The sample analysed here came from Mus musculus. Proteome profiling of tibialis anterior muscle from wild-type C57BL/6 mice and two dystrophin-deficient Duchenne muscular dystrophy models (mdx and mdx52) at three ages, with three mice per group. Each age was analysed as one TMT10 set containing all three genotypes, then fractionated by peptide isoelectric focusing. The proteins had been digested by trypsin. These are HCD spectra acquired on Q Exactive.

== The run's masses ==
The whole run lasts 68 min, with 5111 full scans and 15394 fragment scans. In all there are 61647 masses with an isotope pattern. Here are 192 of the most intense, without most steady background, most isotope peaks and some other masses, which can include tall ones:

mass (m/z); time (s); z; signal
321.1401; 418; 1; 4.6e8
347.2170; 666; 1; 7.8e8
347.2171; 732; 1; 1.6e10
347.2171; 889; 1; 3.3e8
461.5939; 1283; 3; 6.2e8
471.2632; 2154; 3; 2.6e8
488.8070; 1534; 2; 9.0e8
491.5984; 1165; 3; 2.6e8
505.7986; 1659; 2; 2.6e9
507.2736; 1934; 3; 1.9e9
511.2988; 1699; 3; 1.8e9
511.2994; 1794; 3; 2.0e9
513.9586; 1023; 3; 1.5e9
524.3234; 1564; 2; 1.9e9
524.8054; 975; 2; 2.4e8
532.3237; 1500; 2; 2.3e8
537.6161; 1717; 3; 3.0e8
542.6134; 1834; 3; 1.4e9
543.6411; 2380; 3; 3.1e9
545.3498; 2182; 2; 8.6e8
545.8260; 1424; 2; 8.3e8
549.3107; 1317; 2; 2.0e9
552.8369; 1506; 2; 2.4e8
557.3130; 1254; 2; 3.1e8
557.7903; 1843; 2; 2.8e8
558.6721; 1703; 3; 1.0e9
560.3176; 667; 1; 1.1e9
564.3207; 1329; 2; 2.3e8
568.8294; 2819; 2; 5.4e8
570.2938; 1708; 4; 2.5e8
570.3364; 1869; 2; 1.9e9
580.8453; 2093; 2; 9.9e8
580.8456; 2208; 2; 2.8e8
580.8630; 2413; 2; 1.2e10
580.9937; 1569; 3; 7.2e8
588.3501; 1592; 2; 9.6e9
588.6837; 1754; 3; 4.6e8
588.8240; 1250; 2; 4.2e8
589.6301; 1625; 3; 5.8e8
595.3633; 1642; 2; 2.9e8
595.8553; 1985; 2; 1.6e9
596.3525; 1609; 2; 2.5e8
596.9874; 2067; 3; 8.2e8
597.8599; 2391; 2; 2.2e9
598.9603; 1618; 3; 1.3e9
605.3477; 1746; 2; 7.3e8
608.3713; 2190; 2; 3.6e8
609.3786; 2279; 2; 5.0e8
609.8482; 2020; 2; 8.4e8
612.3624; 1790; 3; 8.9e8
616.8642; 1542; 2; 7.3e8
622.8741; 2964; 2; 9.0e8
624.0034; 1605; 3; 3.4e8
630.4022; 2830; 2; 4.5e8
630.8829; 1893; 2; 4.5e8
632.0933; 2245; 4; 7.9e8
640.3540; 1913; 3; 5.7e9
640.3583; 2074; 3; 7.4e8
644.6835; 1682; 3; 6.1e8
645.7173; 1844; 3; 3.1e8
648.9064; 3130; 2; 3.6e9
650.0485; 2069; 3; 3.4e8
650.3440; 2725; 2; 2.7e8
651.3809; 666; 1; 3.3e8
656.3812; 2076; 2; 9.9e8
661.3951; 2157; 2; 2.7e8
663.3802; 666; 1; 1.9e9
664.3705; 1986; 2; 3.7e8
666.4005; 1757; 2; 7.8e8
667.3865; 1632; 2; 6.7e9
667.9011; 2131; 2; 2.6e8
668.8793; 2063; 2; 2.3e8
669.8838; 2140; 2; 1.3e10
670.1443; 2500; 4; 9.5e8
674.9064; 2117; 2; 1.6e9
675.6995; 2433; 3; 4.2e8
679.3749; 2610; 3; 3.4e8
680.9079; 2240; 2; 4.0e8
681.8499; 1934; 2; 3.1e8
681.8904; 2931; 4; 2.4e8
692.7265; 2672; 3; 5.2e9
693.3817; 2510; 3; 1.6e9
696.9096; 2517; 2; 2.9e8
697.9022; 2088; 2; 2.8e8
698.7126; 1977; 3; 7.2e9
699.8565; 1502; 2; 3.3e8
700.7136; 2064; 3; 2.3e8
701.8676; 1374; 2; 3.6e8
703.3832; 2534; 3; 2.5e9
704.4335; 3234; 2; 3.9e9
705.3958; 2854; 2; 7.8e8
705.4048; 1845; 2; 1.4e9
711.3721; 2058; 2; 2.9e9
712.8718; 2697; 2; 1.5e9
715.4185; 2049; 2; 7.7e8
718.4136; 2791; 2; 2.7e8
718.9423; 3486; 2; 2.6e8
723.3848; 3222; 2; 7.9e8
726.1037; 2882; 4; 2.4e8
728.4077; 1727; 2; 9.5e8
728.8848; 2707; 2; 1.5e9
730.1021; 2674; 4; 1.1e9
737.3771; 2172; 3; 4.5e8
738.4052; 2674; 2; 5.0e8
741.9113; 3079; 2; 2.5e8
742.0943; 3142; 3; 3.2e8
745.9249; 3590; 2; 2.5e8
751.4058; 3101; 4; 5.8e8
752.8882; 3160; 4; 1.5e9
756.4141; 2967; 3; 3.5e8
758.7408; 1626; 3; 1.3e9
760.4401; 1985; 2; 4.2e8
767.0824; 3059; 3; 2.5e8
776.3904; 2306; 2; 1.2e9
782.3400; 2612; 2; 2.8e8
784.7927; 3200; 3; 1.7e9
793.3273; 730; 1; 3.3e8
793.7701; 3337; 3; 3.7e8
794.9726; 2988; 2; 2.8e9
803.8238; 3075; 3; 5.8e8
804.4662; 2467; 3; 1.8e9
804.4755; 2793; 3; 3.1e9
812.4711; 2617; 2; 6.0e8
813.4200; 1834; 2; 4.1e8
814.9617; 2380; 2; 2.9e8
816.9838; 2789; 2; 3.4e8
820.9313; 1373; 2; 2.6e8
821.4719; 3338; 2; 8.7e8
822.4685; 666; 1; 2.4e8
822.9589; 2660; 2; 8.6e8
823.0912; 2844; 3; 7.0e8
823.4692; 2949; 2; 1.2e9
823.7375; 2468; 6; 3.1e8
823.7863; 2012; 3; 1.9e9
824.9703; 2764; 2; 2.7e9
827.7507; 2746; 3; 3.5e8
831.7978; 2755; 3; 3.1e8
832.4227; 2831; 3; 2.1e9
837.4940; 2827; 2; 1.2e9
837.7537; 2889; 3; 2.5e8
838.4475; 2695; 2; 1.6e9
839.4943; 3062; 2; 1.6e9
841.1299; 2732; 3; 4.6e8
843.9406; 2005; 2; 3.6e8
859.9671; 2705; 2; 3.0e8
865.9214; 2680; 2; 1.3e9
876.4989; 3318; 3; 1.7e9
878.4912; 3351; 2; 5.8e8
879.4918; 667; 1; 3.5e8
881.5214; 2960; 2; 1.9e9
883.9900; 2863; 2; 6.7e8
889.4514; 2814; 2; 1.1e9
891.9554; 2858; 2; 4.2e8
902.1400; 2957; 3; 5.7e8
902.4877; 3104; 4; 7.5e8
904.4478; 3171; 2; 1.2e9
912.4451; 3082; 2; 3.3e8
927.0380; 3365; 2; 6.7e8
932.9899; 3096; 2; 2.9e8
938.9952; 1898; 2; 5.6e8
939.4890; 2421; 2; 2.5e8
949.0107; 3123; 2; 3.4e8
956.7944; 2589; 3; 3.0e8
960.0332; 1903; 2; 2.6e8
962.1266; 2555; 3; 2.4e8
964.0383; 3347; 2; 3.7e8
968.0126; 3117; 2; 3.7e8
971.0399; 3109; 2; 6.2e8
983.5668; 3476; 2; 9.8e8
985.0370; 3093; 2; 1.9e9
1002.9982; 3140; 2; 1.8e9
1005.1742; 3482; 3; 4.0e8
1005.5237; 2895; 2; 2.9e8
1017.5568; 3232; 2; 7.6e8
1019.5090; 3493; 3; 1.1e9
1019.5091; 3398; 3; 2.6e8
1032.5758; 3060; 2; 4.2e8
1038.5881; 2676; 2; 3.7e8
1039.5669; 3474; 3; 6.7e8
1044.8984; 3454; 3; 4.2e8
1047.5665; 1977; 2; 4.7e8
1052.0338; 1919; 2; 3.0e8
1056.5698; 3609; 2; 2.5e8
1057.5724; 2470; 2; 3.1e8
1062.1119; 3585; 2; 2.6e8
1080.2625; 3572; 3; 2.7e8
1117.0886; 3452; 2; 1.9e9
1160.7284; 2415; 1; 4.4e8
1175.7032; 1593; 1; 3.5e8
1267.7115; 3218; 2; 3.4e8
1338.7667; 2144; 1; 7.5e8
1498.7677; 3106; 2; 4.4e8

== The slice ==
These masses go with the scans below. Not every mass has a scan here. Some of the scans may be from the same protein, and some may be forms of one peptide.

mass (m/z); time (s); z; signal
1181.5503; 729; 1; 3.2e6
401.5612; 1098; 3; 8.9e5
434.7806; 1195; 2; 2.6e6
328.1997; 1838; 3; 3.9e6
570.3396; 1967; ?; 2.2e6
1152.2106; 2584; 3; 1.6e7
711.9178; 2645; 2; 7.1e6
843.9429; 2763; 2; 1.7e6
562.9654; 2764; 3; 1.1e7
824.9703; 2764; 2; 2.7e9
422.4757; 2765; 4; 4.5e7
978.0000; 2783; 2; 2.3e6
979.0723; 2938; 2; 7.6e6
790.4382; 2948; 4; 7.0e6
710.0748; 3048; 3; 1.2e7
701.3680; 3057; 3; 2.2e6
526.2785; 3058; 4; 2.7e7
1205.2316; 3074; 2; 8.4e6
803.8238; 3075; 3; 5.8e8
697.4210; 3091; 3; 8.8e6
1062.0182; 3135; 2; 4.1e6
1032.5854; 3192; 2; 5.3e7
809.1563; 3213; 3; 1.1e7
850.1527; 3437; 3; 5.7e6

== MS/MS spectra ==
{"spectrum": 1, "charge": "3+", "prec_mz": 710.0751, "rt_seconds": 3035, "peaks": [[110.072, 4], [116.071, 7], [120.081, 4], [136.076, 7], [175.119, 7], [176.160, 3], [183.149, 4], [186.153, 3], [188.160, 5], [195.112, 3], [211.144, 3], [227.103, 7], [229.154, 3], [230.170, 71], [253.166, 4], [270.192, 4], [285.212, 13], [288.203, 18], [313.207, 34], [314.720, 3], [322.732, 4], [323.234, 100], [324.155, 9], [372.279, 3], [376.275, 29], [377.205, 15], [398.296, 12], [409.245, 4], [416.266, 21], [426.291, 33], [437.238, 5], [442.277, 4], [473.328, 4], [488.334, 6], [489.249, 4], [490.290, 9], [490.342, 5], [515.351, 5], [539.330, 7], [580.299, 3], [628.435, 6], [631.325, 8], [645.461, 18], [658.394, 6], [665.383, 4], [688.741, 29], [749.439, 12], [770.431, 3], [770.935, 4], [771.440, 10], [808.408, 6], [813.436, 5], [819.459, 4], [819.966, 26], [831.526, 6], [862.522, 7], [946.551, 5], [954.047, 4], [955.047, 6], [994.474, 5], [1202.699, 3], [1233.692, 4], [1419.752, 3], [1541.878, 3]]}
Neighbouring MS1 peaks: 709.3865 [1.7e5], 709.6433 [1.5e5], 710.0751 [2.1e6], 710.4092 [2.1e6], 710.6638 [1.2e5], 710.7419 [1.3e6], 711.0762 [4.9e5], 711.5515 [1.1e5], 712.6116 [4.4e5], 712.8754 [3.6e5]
Top hit: (+229.16)-M(+15.99)LPPEIE(+14.02)LDADLRK(+229.16)
Estimated probability: 85%
Assignments: 376.275 = y1 | 645.461 = y3 | 323.234 = y3++ | 831.526 = y5 | 416.266 = y5++ | 946.551 = y6 | 1202.699 = y8 | 658.394 = y9++ | 1541.878 = y11 | 771.440 = y11++ | 819.966 = y12++ | 377.205 = b1 | 490.290 = b2 | 813.436 = b5 | 515.351 = y2-NH3 | 628.435 = y3-NH3 | 314.720 = y3-NH3++ | 426.291 = b2-CH4SO | 749.439 = b5-CH4SO | 862.522 = b6-CH4SO | 1233.692 = b9-CH4SO | 1419.752 = b11-CH4SO | 688.741 = prec-CH4SO+++ | 324.155 = int(PPE) | 437.238 = int(LPPE) | 580.299 = int(PPEIE(+14.02)) | 230.170 = tag ion

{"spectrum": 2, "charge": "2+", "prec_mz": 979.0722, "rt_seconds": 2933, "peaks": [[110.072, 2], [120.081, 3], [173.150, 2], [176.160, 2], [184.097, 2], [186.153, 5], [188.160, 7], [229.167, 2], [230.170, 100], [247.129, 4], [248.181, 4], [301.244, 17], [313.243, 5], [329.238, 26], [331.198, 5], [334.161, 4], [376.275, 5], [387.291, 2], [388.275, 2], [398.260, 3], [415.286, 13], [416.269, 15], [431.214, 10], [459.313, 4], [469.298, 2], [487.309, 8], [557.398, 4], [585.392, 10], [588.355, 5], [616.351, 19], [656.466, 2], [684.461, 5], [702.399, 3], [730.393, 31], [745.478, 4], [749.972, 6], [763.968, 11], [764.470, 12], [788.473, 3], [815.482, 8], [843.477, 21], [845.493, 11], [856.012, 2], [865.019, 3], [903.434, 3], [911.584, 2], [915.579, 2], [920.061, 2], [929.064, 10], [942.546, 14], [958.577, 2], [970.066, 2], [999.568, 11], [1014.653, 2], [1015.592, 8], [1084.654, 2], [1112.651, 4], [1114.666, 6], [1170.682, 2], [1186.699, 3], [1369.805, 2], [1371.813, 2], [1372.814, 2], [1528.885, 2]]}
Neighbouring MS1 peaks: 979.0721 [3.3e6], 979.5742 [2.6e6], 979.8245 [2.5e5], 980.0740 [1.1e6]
Top hit: (+229.16)-VSAENIVGIGK(+100.02)PSK(+229.16)
Estimated probability: 90%
Assignments: 376.275 = y1 | 788.473 = y4 | 845.493 = y5 | 958.577 = y6 | 1015.592 = y7 | 1114.666 = y8 | 329.238 = b1 | 416.269 = b2 | 487.309 = b3 | 616.351 = b4 | 730.393 = b5 | 843.477 = b6 | 942.546 = b7 | 999.568 = b8 | 1112.651 = b9 | 398.260 = b2-H2O | 469.298 = b3-H2O | 301.244 = a1 | 388.275 = a2 | 459.313 = a3 | 588.355 = a4 | 702.399 = a5 | 815.482 = a6 | 1084.654 = a9 | 970.066 = prec-H2O++ | 230.170 = tag ion

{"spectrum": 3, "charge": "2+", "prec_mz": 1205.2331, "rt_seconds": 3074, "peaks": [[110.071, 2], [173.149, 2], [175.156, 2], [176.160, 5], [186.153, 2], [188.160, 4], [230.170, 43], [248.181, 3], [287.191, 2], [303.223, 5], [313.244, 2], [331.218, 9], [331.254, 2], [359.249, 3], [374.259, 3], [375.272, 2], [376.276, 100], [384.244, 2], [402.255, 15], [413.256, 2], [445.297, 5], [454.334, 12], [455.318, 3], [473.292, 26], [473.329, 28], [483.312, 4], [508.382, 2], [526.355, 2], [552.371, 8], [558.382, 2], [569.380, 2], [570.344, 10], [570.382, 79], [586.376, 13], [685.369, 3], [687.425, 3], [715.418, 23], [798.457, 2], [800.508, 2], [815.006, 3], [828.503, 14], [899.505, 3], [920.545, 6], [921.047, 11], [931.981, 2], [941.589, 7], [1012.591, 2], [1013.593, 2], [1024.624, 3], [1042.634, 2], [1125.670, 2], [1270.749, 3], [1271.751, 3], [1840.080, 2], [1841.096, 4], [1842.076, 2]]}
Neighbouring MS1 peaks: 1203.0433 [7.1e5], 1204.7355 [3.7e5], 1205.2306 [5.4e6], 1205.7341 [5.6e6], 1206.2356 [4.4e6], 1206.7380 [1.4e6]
Top hit: (+229.16)-TAAIEIITLDK(+229.16)PDPPK(+229.16)
Estimated probability: 99%
Assignments: 376.276 = y1 | 473.329 = y2 | 570.382 = y3 | 331.218 = b1 | 402.255 = b2 | 473.292 = b3 | 586.376 = b4 | 715.418 = b5 | 828.503 = b6 | 941.589 = b7 | 1042.634 = b8 | 1270.749 = b10 | 1840.080 = b13 | 920.545 = b13++ | 359.249 = y1-NH3 | 455.318 = y2-H2O | 552.371 = y3-H2O | 384.244 = b2-H2O | 1024.624 = b8-H2O | 303.223 = a1 | 374.259 = a2 | 445.297 = a3 | 558.382 = a4 | 687.425 = a5 | 800.508 = a6 | 570.344 = int(DK(+229.16)P) | 685.369 = int(DK(+229.16)PD) | 230.170 = tag ion | 921.047 = b13++ isotope | 1271.751 = b10 isotope | 1841.096 = b13 isotope

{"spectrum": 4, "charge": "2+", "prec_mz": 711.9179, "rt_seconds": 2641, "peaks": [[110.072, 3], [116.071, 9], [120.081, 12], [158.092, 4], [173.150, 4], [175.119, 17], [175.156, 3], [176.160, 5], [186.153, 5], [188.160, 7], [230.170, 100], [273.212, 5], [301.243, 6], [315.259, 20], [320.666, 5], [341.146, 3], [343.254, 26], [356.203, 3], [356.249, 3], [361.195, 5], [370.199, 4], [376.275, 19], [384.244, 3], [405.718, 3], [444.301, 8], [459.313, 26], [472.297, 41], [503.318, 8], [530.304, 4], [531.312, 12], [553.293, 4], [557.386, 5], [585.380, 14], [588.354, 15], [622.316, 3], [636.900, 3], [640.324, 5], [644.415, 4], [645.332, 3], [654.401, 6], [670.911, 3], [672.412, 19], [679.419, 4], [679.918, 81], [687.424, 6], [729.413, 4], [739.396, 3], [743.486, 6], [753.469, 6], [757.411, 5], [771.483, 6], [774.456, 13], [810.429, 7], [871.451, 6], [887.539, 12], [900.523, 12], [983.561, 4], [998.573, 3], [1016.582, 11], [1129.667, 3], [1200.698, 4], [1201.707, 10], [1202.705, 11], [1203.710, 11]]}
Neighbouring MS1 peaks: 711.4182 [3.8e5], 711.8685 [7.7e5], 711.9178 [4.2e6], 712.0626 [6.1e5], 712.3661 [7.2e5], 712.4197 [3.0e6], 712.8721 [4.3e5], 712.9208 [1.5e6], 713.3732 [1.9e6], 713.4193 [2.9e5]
Top hit: (+229.16)-IELSVEM(+15.99)K(+229.16)
Estimated probability: 99%
Assignments: 376.275 = y1 | 343.254 = b1 | 472.297 = b2 | 585.380 = b3 | 672.412 = b4 | 771.483 = b5 | 900.523 = b6 | 459.313 = y2-CH4SO | 588.354 = y3-CH4SO | 687.424 = y4-CH4SO | 774.456 = y5-CH4SO | 887.539 = y6-CH4SO | 1016.582 = y7-CH4SO | 654.401 = b4-H2O | 753.469 = b5-H2O | 983.561 = b7-CH4SO | 315.259 = a1 | 444.301 = a2 | 557.386 = a3 | 644.415 = a4 | 743.486 = a5 | 679.918 = prec-CH4SO++ | 230.170 = tag ion

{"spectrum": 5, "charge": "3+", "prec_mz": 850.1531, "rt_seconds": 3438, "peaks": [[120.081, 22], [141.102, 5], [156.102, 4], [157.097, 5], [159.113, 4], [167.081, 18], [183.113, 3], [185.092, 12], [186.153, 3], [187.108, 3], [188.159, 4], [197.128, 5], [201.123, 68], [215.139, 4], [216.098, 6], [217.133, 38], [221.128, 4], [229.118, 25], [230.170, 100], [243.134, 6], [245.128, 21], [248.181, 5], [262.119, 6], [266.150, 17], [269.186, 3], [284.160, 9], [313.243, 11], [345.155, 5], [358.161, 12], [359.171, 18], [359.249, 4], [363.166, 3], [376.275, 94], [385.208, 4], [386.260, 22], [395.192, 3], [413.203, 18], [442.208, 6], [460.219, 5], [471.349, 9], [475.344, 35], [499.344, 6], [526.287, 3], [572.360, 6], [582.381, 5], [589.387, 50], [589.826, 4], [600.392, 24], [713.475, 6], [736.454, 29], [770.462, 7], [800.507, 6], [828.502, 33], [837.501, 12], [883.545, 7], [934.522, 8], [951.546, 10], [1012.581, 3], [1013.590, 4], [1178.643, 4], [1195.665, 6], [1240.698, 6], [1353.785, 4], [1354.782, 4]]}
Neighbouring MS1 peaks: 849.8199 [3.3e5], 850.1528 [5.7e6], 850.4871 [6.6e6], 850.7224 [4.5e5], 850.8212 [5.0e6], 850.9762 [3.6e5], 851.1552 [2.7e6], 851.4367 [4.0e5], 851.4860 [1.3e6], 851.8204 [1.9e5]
Top hit: DIEIK(+229.16)PSVELPFNTFNVK(+229.16)
Estimated probability: 99%
Assignments: 376.275 = y1 | 475.344 = y2 | 589.387 = y3 | 736.454 = y4 | 837.501 = y5 | 951.546 = y6 | 1195.665 = y8 | 229.118 = b2 | 358.161 = b3 | 828.502 = b5 | 1012.581 = b7 | 1240.698 = b9 | 1353.785 = b10 | 359.249 = y1-NH3 | 572.360 = y3-NH3 | 934.522 = y6-NH3 | 1178.643 = y8-NH3 | 589.826 = y8-NH3++ | 201.123 = a2 | 800.507 = a5 | 157.097 = int(PS-CO) | 159.113 = int(SV-CO) | 167.081 = int(PS-H2O) | 185.092 = int(PS) | 187.108 = int(SV) | 215.139 = int(IE-CO) | 216.098 = int(NT) | 217.133 = int(PF-CO) | 243.134 = int(IE) | 245.128 = int(PF) | 262.119 = int(FN) | 266.150 = int(PSV-H2O) | 284.160 = int(PSV) | 345.155 = int(FNT-H2O) | 359.171 = int(PFN) | 363.166 = int(FNT) | 413.203 = int(PSVE) | 460.219 = int(PFNT) | 471.349 = int(IK(+229.16)) | 526.287 = int(PSVEL) | 582.381 = int(EIK(+229.16)-H2O) | 600.392 = int(EIK(+229.16)) | 713.475 = int(IEIK(+229.16)) | 120.081 = imm(F) | 230.170 = tag ion | 1013.590 = b7 isotope | 1354.782 = b10 isotope

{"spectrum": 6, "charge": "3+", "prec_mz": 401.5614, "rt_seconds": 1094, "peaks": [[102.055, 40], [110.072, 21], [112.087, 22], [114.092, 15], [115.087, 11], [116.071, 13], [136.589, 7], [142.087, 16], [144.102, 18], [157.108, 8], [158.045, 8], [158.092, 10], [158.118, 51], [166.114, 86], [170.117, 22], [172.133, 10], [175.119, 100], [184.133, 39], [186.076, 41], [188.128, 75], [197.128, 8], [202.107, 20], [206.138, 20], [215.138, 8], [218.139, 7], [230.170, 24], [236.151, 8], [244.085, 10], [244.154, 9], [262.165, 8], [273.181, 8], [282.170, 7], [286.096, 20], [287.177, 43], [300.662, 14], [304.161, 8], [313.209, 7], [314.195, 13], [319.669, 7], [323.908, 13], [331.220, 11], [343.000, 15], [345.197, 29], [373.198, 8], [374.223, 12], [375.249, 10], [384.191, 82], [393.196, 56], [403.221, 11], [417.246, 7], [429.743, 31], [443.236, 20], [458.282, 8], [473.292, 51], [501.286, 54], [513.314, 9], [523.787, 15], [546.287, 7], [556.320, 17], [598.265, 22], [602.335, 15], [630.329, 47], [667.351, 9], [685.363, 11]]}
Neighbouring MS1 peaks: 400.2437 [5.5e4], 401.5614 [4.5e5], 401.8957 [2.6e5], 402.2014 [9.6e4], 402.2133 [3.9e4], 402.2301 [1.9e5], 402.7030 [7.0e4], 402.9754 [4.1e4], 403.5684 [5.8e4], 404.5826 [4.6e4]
Top hit: (+229.16)-DGVEIERR
Estimated probability: 98%
Assignments: 175.119 = y1 | 331.220 = y2 | 166.114 = y2++ | 287.177 = y4++ | 429.743 = y7++ | 345.197 = b1 | 501.286 = b3 | 630.329 = b4 | 157.108 = y1-H2O | 158.092 = y1-NH3 | 313.209 = y2-H2O | 314.195 = y2-NH3 | 443.236 = y3-NH3 | 556.320 = y4-NH3 | 685.363 = y5-NH3 | 374.223 = a2 | 473.292 = a3 | 602.335 = a4 | 102.055 = imm(E) | 112.087 = imm(R-NH3) | 230.170 = tag ion

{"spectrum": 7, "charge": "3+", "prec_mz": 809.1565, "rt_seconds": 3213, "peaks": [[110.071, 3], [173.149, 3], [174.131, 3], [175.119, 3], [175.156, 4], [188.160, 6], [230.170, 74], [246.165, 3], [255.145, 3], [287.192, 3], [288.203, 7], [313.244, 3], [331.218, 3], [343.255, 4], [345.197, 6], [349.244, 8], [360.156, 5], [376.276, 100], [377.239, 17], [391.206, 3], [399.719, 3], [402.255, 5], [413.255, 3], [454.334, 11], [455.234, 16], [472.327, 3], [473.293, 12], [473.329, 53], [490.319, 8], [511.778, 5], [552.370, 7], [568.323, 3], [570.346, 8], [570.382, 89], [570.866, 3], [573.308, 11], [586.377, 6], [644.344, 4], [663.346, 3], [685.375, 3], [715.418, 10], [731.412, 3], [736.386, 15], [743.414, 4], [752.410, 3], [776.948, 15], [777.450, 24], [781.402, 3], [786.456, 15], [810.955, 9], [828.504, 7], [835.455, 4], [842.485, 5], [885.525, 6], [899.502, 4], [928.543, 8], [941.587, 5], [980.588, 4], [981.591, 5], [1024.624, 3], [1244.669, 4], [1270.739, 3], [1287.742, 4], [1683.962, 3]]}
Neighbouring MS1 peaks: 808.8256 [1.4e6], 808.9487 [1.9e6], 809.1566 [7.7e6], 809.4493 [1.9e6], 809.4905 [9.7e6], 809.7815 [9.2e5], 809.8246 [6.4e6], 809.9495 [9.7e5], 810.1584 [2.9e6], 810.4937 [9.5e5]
Against scan 3, the neutral mass is about 16.00 Da heavier. Recurring here: that scan's b4, b5, b6, b7, b10, y1, y2 and y3. Moved by the same mass, divided by the ion's charge: scan 3's b13++ to 928.543.
Top hit: (+229.16)-TAAIEIITLDK(+229.16)P(+15.99)DPPK(+229.16)
Estimated probability: 70%
Assignments: 376.276 = y1 | 473.329 = y2 | 570.382 = y3 | 331.218 = b1 | 402.255 = b2 | 473.293 = b3 | 586.377 = b4 | 715.418 = b5 | 828.504 = b6 | 941.587 = b7 | 1270.739 = b10 | 928.543 = b13++ | 552.370 = y3-H2O | 1024.624 = b8-H2O | 230.170 = tag ion

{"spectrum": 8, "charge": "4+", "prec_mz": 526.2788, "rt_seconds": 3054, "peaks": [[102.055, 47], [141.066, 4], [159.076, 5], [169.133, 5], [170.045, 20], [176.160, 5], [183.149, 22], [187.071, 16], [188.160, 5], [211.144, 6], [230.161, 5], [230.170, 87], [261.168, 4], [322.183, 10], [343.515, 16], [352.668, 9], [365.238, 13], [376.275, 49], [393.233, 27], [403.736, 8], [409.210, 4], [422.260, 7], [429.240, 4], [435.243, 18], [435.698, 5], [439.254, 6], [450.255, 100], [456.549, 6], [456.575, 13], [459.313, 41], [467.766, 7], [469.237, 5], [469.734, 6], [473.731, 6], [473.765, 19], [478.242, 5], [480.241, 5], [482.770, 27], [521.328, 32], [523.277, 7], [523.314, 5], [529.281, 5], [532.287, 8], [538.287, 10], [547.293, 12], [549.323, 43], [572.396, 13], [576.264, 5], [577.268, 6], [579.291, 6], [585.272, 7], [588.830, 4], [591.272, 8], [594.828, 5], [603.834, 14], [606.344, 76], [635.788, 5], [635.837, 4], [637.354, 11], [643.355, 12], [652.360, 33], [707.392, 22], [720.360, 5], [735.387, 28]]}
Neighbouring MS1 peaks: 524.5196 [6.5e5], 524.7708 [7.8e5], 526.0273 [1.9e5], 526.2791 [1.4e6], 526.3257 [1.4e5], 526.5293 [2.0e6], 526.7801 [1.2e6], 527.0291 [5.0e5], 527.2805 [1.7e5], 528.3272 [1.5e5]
Top hit: (+229.16)-YGVGEPLESAPVLM(+15.99)K(+229.16) plus a calcium ion in place of two protons (+37.947 Da), site not determined
Estimated probability: 90%
Assignments: 376.275 = y1 | 523.314 = y2 | 579.291 = y8++ | 635.837 = y9++ | 393.233 = b1 | 450.255 = b2 | 549.323 = b3 | 606.344 = b4 | 735.387 = b5 | 459.313 = y2-CH4SO | 572.396 = y3-CH4SO | 547.293 = y8-CH4SO++ | 603.834 = y9-CH4SO++ | 365.238 = a1 | 422.260 = a2 | 521.328 = a3 | 707.392 = a5 | 102.055 = imm(E) | 230.170 = tag ion

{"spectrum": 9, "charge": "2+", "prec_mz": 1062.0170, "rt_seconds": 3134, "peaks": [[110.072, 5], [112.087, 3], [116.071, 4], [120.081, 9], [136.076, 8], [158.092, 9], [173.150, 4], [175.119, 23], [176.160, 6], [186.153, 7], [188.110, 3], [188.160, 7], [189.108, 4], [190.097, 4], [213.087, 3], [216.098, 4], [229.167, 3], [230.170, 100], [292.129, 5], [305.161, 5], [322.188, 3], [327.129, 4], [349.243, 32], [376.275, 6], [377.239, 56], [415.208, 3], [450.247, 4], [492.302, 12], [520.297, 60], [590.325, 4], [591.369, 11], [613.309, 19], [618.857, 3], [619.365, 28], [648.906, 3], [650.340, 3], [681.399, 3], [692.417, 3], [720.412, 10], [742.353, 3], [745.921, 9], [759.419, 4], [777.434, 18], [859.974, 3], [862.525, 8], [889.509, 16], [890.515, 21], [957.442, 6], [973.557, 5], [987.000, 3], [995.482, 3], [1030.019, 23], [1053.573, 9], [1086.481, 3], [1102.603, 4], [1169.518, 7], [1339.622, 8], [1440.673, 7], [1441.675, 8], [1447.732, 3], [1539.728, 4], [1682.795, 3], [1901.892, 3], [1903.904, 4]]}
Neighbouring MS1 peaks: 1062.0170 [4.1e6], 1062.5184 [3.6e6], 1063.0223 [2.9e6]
Top hit: (+229.16)-FE(+14.02)VTGLM(+15.99)ENTEYQFR
Estimated probability: 90%
Assignments: 175.119 = y1 | 322.188 = y2 | 450.247 = y3 | 613.309 = y4 | 742.353 = y5 | 957.442 = y7 | 1086.481 = y8 | 377.239 = b1 | 520.297 = b2 | 619.365 = b3 | 720.412 = b4 | 777.434 = b5 | 890.515 = b6 | 158.092 = y1-NH3 | 305.161 = y2-NH3 | 1169.518 = y9-CH4SO | 1339.622 = y11-CH4SO | 1440.673 = y12-CH4SO | 1682.795 = y14-CH4SO | 759.419 = b5-H2O | 973.557 = b7-CH4SO | 1102.603 = b8-CH4SO | 349.243 = a1 | 492.302 = a2 | 591.369 = a3 | 692.417 = a4 | 862.525 = a6 | 1030.019 = prec-CH4SO++ | 216.098 = int(NT) | 292.129 = int(YQ) | 112.087 = imm(R-NH3) | 120.081 = imm(F) | 136.076 = imm(Y) | 230.170 = tag ion | 1441.675 = y12-CH4SO isotope

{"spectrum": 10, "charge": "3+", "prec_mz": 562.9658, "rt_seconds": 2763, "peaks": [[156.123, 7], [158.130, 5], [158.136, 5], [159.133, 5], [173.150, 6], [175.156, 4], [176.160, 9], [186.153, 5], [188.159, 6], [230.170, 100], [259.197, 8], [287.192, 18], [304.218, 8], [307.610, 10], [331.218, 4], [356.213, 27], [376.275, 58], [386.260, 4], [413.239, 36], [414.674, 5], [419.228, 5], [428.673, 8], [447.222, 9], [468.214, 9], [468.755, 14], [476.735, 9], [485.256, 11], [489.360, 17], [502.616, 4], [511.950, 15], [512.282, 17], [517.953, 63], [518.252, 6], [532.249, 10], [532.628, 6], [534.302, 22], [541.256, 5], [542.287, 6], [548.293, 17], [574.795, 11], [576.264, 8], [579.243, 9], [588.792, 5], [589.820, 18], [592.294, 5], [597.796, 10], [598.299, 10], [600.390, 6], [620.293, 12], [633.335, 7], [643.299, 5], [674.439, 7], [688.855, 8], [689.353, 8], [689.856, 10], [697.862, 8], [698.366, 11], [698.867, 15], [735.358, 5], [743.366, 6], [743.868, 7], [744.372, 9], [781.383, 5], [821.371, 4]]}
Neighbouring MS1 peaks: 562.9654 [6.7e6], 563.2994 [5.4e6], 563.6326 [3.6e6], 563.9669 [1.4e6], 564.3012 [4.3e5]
Top hit: (+229.16)-TC(+57.02)EIEIGQLK(+229.16) with a calcium ion in place of two protons (+37.947 Da) (unlocalised)
Estimated probability: 90%
Assignments: 376.275 = y1 | 489.360 = y2 | 674.439 = y4 | 534.302 = y7++ | 331.218 = b1 | 620.293 = b3 | 600.390 = y3-NH3 | 468.755 = y6-H2O++ | 589.820 = y8-H2O++ | 592.294 = a3 | 230.170 = tag ion

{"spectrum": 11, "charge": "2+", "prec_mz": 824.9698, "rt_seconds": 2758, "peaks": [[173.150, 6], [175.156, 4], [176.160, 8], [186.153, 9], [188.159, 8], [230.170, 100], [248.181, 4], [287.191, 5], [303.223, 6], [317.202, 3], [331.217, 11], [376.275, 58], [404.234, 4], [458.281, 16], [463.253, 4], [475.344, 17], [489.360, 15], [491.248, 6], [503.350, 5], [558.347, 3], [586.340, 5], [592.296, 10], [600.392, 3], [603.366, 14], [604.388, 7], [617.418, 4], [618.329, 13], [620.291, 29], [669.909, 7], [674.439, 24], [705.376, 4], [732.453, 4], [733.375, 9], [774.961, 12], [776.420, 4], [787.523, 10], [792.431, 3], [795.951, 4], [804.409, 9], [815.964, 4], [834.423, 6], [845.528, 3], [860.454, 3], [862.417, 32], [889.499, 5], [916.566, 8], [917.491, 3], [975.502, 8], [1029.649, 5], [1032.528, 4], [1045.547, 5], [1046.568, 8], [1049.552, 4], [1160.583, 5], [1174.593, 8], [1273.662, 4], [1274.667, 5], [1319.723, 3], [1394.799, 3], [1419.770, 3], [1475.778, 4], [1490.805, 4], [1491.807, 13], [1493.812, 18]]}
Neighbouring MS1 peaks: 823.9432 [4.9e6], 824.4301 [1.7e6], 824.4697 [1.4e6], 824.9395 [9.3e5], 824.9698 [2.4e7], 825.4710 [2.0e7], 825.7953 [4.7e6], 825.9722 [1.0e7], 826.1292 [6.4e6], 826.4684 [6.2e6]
Relative to scan 10, this peptide measures about 37.95 Da lighter. The peaks in common include scan 10's b1, b3, y1, y2 and y4.
Top hit: (+229.16)-TC(+57.02)EIEIGQLK(+229.16)
Estimated probability: 99%
Assignments: 376.275 = y1 | 489.360 = y2 | 617.418 = y3 | 674.439 = y4 | 787.523 = y5 | 916.566 = y6 | 1029.649 = y7 | 331.217 = b1 | 491.248 = b2 | 620.291 = b3 | 733.375 = b4 | 862.417 = b5 | 975.502 = b6 | 1032.528 = b7 | 1160.583 = b8 | 1273.662 = b9 | 600.392 = y3-NH3 | 303.223 = a1 | 463.253 = a2 | 592.296 = a3 | 705.376 = a4 | 834.423 = a5 | 815.964 = prec-H2O++ | 230.170 = tag ion | 1274.667 = b9 isotope

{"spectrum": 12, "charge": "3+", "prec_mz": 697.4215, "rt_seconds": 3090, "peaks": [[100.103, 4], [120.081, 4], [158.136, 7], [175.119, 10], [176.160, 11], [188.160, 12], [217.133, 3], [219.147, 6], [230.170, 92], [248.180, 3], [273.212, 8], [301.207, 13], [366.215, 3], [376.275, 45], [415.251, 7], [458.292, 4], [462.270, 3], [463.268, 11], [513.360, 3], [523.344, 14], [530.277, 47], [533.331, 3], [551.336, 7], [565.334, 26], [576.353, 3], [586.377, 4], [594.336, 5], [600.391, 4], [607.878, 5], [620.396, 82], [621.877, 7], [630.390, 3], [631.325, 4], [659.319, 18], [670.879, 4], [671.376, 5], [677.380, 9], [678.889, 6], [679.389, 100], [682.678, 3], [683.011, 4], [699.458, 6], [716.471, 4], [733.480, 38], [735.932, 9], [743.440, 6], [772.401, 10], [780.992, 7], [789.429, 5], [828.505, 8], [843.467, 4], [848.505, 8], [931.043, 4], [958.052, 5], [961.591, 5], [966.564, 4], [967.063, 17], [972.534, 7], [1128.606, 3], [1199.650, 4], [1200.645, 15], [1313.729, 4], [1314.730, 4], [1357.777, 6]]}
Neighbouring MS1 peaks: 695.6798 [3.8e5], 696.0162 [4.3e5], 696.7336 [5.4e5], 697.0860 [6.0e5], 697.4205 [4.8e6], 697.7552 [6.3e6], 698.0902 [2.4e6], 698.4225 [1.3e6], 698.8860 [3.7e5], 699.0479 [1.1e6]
Top hit: (+229.16)-ANDQ(+0.98)LK(+229.16)IDIPFK(+229.16)
Estimated probability: 99%
Assignments: 376.275 = y1 | 523.344 = y2 | 620.396 = y3 | 733.480 = y4 | 848.505 = y5 | 961.591 = y6 | 716.471 = y8++ | 780.992 = y9++ | 301.207 = b1 | 415.251 = b2 | 530.277 = b3 | 659.319 = b4 | 772.401 = b5 | 565.334 = b6++ | 621.877 = b7++ | 1357.777 = b8 | 679.389 = b8++ | 735.932 = b9++ | 670.879 = b8-NH3++ | 273.212 = a1 | 631.325 = a4 | 586.377 = int(K(+229.16)ID) | 600.391 = int(Q(+0.98)LK(+229.16)) | 699.458 = int(LK(+229.16)ID) | 120.081 = imm(F) | 230.170 = tag ion | 671.376 = b8-NH3++ isotope

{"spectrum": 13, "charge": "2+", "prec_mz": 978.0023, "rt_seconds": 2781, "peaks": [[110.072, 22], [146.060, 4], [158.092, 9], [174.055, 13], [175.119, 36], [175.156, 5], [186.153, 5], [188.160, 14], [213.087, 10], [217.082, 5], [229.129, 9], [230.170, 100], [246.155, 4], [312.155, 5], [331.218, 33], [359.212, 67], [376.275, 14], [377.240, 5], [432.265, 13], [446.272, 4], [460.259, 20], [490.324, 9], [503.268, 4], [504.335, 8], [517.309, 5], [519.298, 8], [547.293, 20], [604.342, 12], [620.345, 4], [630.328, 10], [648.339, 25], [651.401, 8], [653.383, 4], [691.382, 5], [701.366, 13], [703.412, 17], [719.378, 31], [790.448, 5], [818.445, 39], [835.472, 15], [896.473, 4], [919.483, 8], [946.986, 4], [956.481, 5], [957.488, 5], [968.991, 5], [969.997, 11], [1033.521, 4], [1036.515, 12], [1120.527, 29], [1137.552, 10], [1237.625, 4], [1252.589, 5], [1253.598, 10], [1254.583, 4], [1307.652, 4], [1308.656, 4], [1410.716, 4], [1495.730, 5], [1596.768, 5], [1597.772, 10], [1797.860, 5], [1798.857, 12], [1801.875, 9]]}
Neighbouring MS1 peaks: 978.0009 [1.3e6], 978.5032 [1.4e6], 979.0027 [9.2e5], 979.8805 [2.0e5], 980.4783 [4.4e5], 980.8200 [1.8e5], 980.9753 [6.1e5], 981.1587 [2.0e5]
Top hit: (+229.16)-ETSTAVW(+31.99)SEVSATVAR
Estimated probability: 90%
Assignments: 175.119 = y1 | 246.155 = y2 | 446.272 = y4 | 517.309 = y5 | 604.342 = y6 | 703.412 = y7 | 919.483 = y9 | 1137.552 = y10 | 1307.652 = y12 | 1495.730 = y14 | 359.212 = b1 | 460.259 = b2 | 547.293 = b3 | 648.339 = b4 | 719.378 = b5 | 818.445 = b6 | 1036.515 = b7 | 1252.589 = b9 | 158.092 = y1-NH3 | 229.129 = y2-NH3 | 1120.527 = y10-NH3 | 630.328 = b4-H2O | 701.366 = b5-H2O | 331.218 = a1 | 432.265 = a2 | 519.298 = a3 | 620.345 = a4 | 691.382 = a5 | 790.448 = a6 | 968.991 = prec-H2O++ | 217.082 = int(SE) | 230.170 = tag ion | 1308.656 = y12 isotope

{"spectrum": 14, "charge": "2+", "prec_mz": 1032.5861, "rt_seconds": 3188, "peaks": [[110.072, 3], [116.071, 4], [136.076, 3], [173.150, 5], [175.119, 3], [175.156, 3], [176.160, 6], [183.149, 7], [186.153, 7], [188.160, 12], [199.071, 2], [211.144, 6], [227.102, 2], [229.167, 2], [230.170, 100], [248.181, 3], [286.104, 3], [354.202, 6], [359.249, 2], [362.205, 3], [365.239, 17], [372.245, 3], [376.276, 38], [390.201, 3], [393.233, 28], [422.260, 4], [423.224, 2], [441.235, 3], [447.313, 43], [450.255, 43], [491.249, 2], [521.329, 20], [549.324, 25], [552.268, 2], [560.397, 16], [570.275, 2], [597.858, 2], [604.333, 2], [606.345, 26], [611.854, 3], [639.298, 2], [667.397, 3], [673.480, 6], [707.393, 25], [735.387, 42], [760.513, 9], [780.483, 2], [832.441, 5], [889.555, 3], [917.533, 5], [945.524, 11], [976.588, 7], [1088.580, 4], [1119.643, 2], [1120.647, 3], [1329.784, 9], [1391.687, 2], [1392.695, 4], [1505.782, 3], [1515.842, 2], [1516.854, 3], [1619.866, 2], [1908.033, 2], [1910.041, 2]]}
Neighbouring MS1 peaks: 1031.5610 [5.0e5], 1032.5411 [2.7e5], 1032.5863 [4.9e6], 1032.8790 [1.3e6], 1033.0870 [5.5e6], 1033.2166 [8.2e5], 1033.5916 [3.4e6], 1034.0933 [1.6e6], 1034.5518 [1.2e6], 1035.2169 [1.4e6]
Top hit: (+229.16)-YGVGEPLE(+14.02)SESLIAK(+229.16)
Estimated probability: 90%
Assignments: 376.276 = y1 | 447.313 = y2 | 560.397 = y3 | 673.480 = y4 | 760.513 = y5 | 889.555 = y6 | 976.588 = y7 | 1119.643 = y8 | 1329.784 = y10 | 1515.842 = y12 | 393.233 = b1 | 450.255 = b2 | 549.324 = b3 | 606.345 = b4 | 735.387 = b5 | 832.441 = b6 | 945.524 = b7 | 1088.580 = b8 | 1391.687 = b11 | 359.249 = y1-NH3 | 365.239 = a1 | 422.260 = a2 | 521.329 = a3 | 707.393 = a5 | 917.533 = a7 | 183.149 = int(PL-CO) | 211.144 = int(PL) | 227.102 = int(EP) | 354.202 = int(PLE(+14.02)) | 441.235 = int(PLE(+14.02)S) | 570.275 = int(PLE(+14.02)SE) | 136.076 = imm(Y) | 230.170 = tag ion | 1120.647 = y8 isotope | 1392.695 = b11 isotope | 1516.854 = y12 isotope

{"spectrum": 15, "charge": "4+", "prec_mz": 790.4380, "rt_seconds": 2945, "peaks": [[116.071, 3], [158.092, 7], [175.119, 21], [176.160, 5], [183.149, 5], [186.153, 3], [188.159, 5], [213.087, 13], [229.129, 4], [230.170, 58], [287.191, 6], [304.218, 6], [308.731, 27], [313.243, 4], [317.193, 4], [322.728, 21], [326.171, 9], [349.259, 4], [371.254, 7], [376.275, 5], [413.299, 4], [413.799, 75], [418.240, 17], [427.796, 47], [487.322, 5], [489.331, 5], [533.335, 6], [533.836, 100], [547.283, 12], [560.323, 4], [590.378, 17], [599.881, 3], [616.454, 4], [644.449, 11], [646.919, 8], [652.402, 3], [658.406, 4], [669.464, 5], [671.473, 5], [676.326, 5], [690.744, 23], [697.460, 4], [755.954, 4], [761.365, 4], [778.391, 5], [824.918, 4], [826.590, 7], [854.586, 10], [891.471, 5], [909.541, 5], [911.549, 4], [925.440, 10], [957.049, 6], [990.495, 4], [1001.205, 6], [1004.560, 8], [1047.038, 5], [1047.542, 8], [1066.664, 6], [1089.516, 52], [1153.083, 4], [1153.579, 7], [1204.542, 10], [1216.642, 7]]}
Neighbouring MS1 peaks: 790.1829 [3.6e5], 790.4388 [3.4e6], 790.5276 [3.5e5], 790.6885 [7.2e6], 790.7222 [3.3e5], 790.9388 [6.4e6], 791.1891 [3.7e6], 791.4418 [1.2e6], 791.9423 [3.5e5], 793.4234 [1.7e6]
Top hit: (+229.16)-GK(+229.16)PIPDIIW(+31.99)SK(+229.16)DGNELEETAAR
Estimated probability: 90%
Assignments: 175.119 = y1 | 317.193 = y3 | 418.240 = y4 | 547.283 = y5 | 676.326 = y6 | 1089.516 = y10 | 1204.542 = y11 | 824.918 = y13++ | 990.495 = y15++ | 1047.038 = y16++ | 1153.083 = y18++ | 287.191 = b1 | 644.449 = b2 | 322.728 = b2++ | 371.254 = b3++ | 854.586 = b4 | 427.796 = b4++ | 1066.664 = b6 | 533.836 = b6++ | 590.378 = b7++ | 646.919 = b8++ | 755.954 = b9++ | 652.402 = b11+++ | 690.744 = b12+++ | 158.092 = y1-NH3 | 229.129 = y2-NH3 | 925.440 = y14-NH3++ | 616.454 = a2 | 826.590 = a4 | 213.087 = int(PD) | 326.171 = int(IPD) | 560.323 = int(SK(+229.16)D) | 778.391 = int(W(+31.99)SK(+229.16)D) | 230.170 = tag ion | 1047.542 = y16++ isotope | 1153.579 = y18++ isotope

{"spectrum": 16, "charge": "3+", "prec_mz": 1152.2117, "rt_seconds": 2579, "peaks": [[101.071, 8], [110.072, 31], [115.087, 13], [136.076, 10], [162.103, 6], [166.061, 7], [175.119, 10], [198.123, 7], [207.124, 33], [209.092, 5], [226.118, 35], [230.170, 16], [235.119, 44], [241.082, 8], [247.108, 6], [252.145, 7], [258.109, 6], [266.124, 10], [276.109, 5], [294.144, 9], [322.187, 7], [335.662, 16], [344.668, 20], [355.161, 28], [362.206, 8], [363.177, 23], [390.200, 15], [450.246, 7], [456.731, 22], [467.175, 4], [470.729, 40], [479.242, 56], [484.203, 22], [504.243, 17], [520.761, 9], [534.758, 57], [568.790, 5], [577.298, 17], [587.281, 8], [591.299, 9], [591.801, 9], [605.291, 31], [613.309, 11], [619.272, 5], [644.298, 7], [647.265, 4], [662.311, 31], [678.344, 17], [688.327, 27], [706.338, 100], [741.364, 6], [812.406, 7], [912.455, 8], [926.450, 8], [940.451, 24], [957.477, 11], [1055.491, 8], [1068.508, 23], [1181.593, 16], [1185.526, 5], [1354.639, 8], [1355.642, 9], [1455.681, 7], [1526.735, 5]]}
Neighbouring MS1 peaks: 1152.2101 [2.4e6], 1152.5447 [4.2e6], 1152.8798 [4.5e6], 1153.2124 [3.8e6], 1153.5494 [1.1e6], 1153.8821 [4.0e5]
Top hit: (+229.16)-C(+57.02)NTTPHQIPQEEYTATGLEENAQYQFR
Estimated probability: 99%
Assignments: 175.119 = y1 | 322.187 = y2 | 450.246 = y3 | 613.309 = y4 | 741.364 = y5 | 812.406 = y6 | 926.450 = y7 | 1055.491 = y8 | 1354.639 = y11 | 1455.681 = y12 | 1526.735 = y13 | 390.200 = b1 | 504.243 = b2 | 605.291 = b3 | 706.338 = b4 | 940.451 = b6 | 470.729 = b6++ | 1068.508 = b7 | 534.758 = b7++ | 1181.593 = b8 | 591.299 = b8++ | 587.281 = b3-H2O | 688.327 = b4-H2O | 362.206 = a1 | 577.298 = a3 | 678.344 = a4 | 912.455 = a6 | 198.123 = int(PQ-CO) | 207.124 = int(PH-CO) | 226.118 = int(PQ) | 235.119 = int(PH) | 258.109 = int(QE) | 266.124 = int(HQ) | 355.161 = int(PQE) | 363.177 = int(PHQ) | 484.203 = int(PQEE) | 647.265 = int(PQEEY) | 101.071 = imm(Q) | 110.072 = imm(H) | 136.076 = imm(Y) | 230.170 = tag ion | 591.801 = b8++ isotope | 1355.642 = y11 isotope

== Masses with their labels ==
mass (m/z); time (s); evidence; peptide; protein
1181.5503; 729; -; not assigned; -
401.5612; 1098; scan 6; (+229.16)-DGVEIERR; Ttn
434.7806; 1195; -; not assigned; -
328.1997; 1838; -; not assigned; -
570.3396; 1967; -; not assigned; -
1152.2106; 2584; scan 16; (+229.16)-C(+57.02)NTTPHQIPQEEYTATGLEENAQYQFR; Ttn
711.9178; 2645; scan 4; (+229.16)-IELSVEM(+15.99)K(+229.16); Ttn
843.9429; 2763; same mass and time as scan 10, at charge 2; (+229.16)-TC(+57.02)EIEIGQLK(+229.16) with a calcium ion in place of two protons (+37.947 Da) (unlocalised); Ttn
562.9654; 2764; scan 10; (+229.16)-TC(+57.02)EIEIGQLK(+229.16), carrying a calcium ion in place of two protons (+37.947 Da) at an undetermined site; Ttn
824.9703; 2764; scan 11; (+229.16)-TC(+57.02)EIEIGQLK(+229.16); Ttn
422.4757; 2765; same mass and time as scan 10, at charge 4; (+229.16)-TC(+57.02)EIEIGQLK(+229.16) with a calcium ion in place of two protons (+37.947 Da) (unlocalised); Ttn
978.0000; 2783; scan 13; (+229.16)-ETSTAVW(+31.99)SEVSATVAR; Ttn
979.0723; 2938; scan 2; (+229.16)-VSAENIVGIGK(+100.02)PSK(+229.16); Ttn
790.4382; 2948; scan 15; (+229.16)-GK(+229.16)PIPDIIW(+31.99)SK(+229.16)DGNELEETAAR; Ttn
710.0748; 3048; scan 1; (+229.16)-M(+15.99)LPPEIE(+14.02)LDADLRK(+229.16); Ttn
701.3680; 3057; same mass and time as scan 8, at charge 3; (+229.16)-YGVGEPLESAPVLM(+15.99)K(+229.16), carrying a calcium ion in place of two protons (+37.947 Da) at an undetermined site; Ttn
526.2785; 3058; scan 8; (+229.16)-YGVGEPLESAPVLM(+15.99)K(+229.16) with a calcium ion in place of two protons (+37.947 Da); the site is not settled; Ttn
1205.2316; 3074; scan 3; (+229.16)-TAAIEIITLDK(+229.16)PDPPK(+229.16); Ttn
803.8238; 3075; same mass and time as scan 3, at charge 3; (+229.16)-TAAIEIITLDK(+229.16)PDPPK(+229.16); Ttn
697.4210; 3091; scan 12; (+229.16)-ANDQ(+0.98)LK(+229.16)IDIPFK(+229.16); Ttn
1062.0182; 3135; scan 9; (+229.16)-FE(+14.02)VTGLM(+15.99)ENTEYQFR; Ttn
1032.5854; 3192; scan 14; (+229.16)-YGVGEPLE(+14.02)SESLIAK(+229.16); Ttn
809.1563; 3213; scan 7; (+229.16)-TAAIEIITLDK(+229.16)P(+15.99)DPPK(+229.16) (uncertain); Ttn, if the peptide is right
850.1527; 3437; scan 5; DIEIK(+229.16)PSVELPFNTFNVK(+229.16); Ttn

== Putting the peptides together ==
- Scans 1, 2, 3, 4, 5, 6, 8, 9, 10, 11, 12, 13, 14, 15 and 16: 14 peptides of Titin (Ttn, A2ASS6). These scans cover residues 21028-21054, 21084-21091, 21438-21452, 23644-23657, 24204-24217, 24506-24520, 25101-25116, 25588-25602, 26522-26543, 27179-27208, 28400-28415, 29306-29315 and 29784-29791 of its 35213 residues. Scan 7 may belong here too.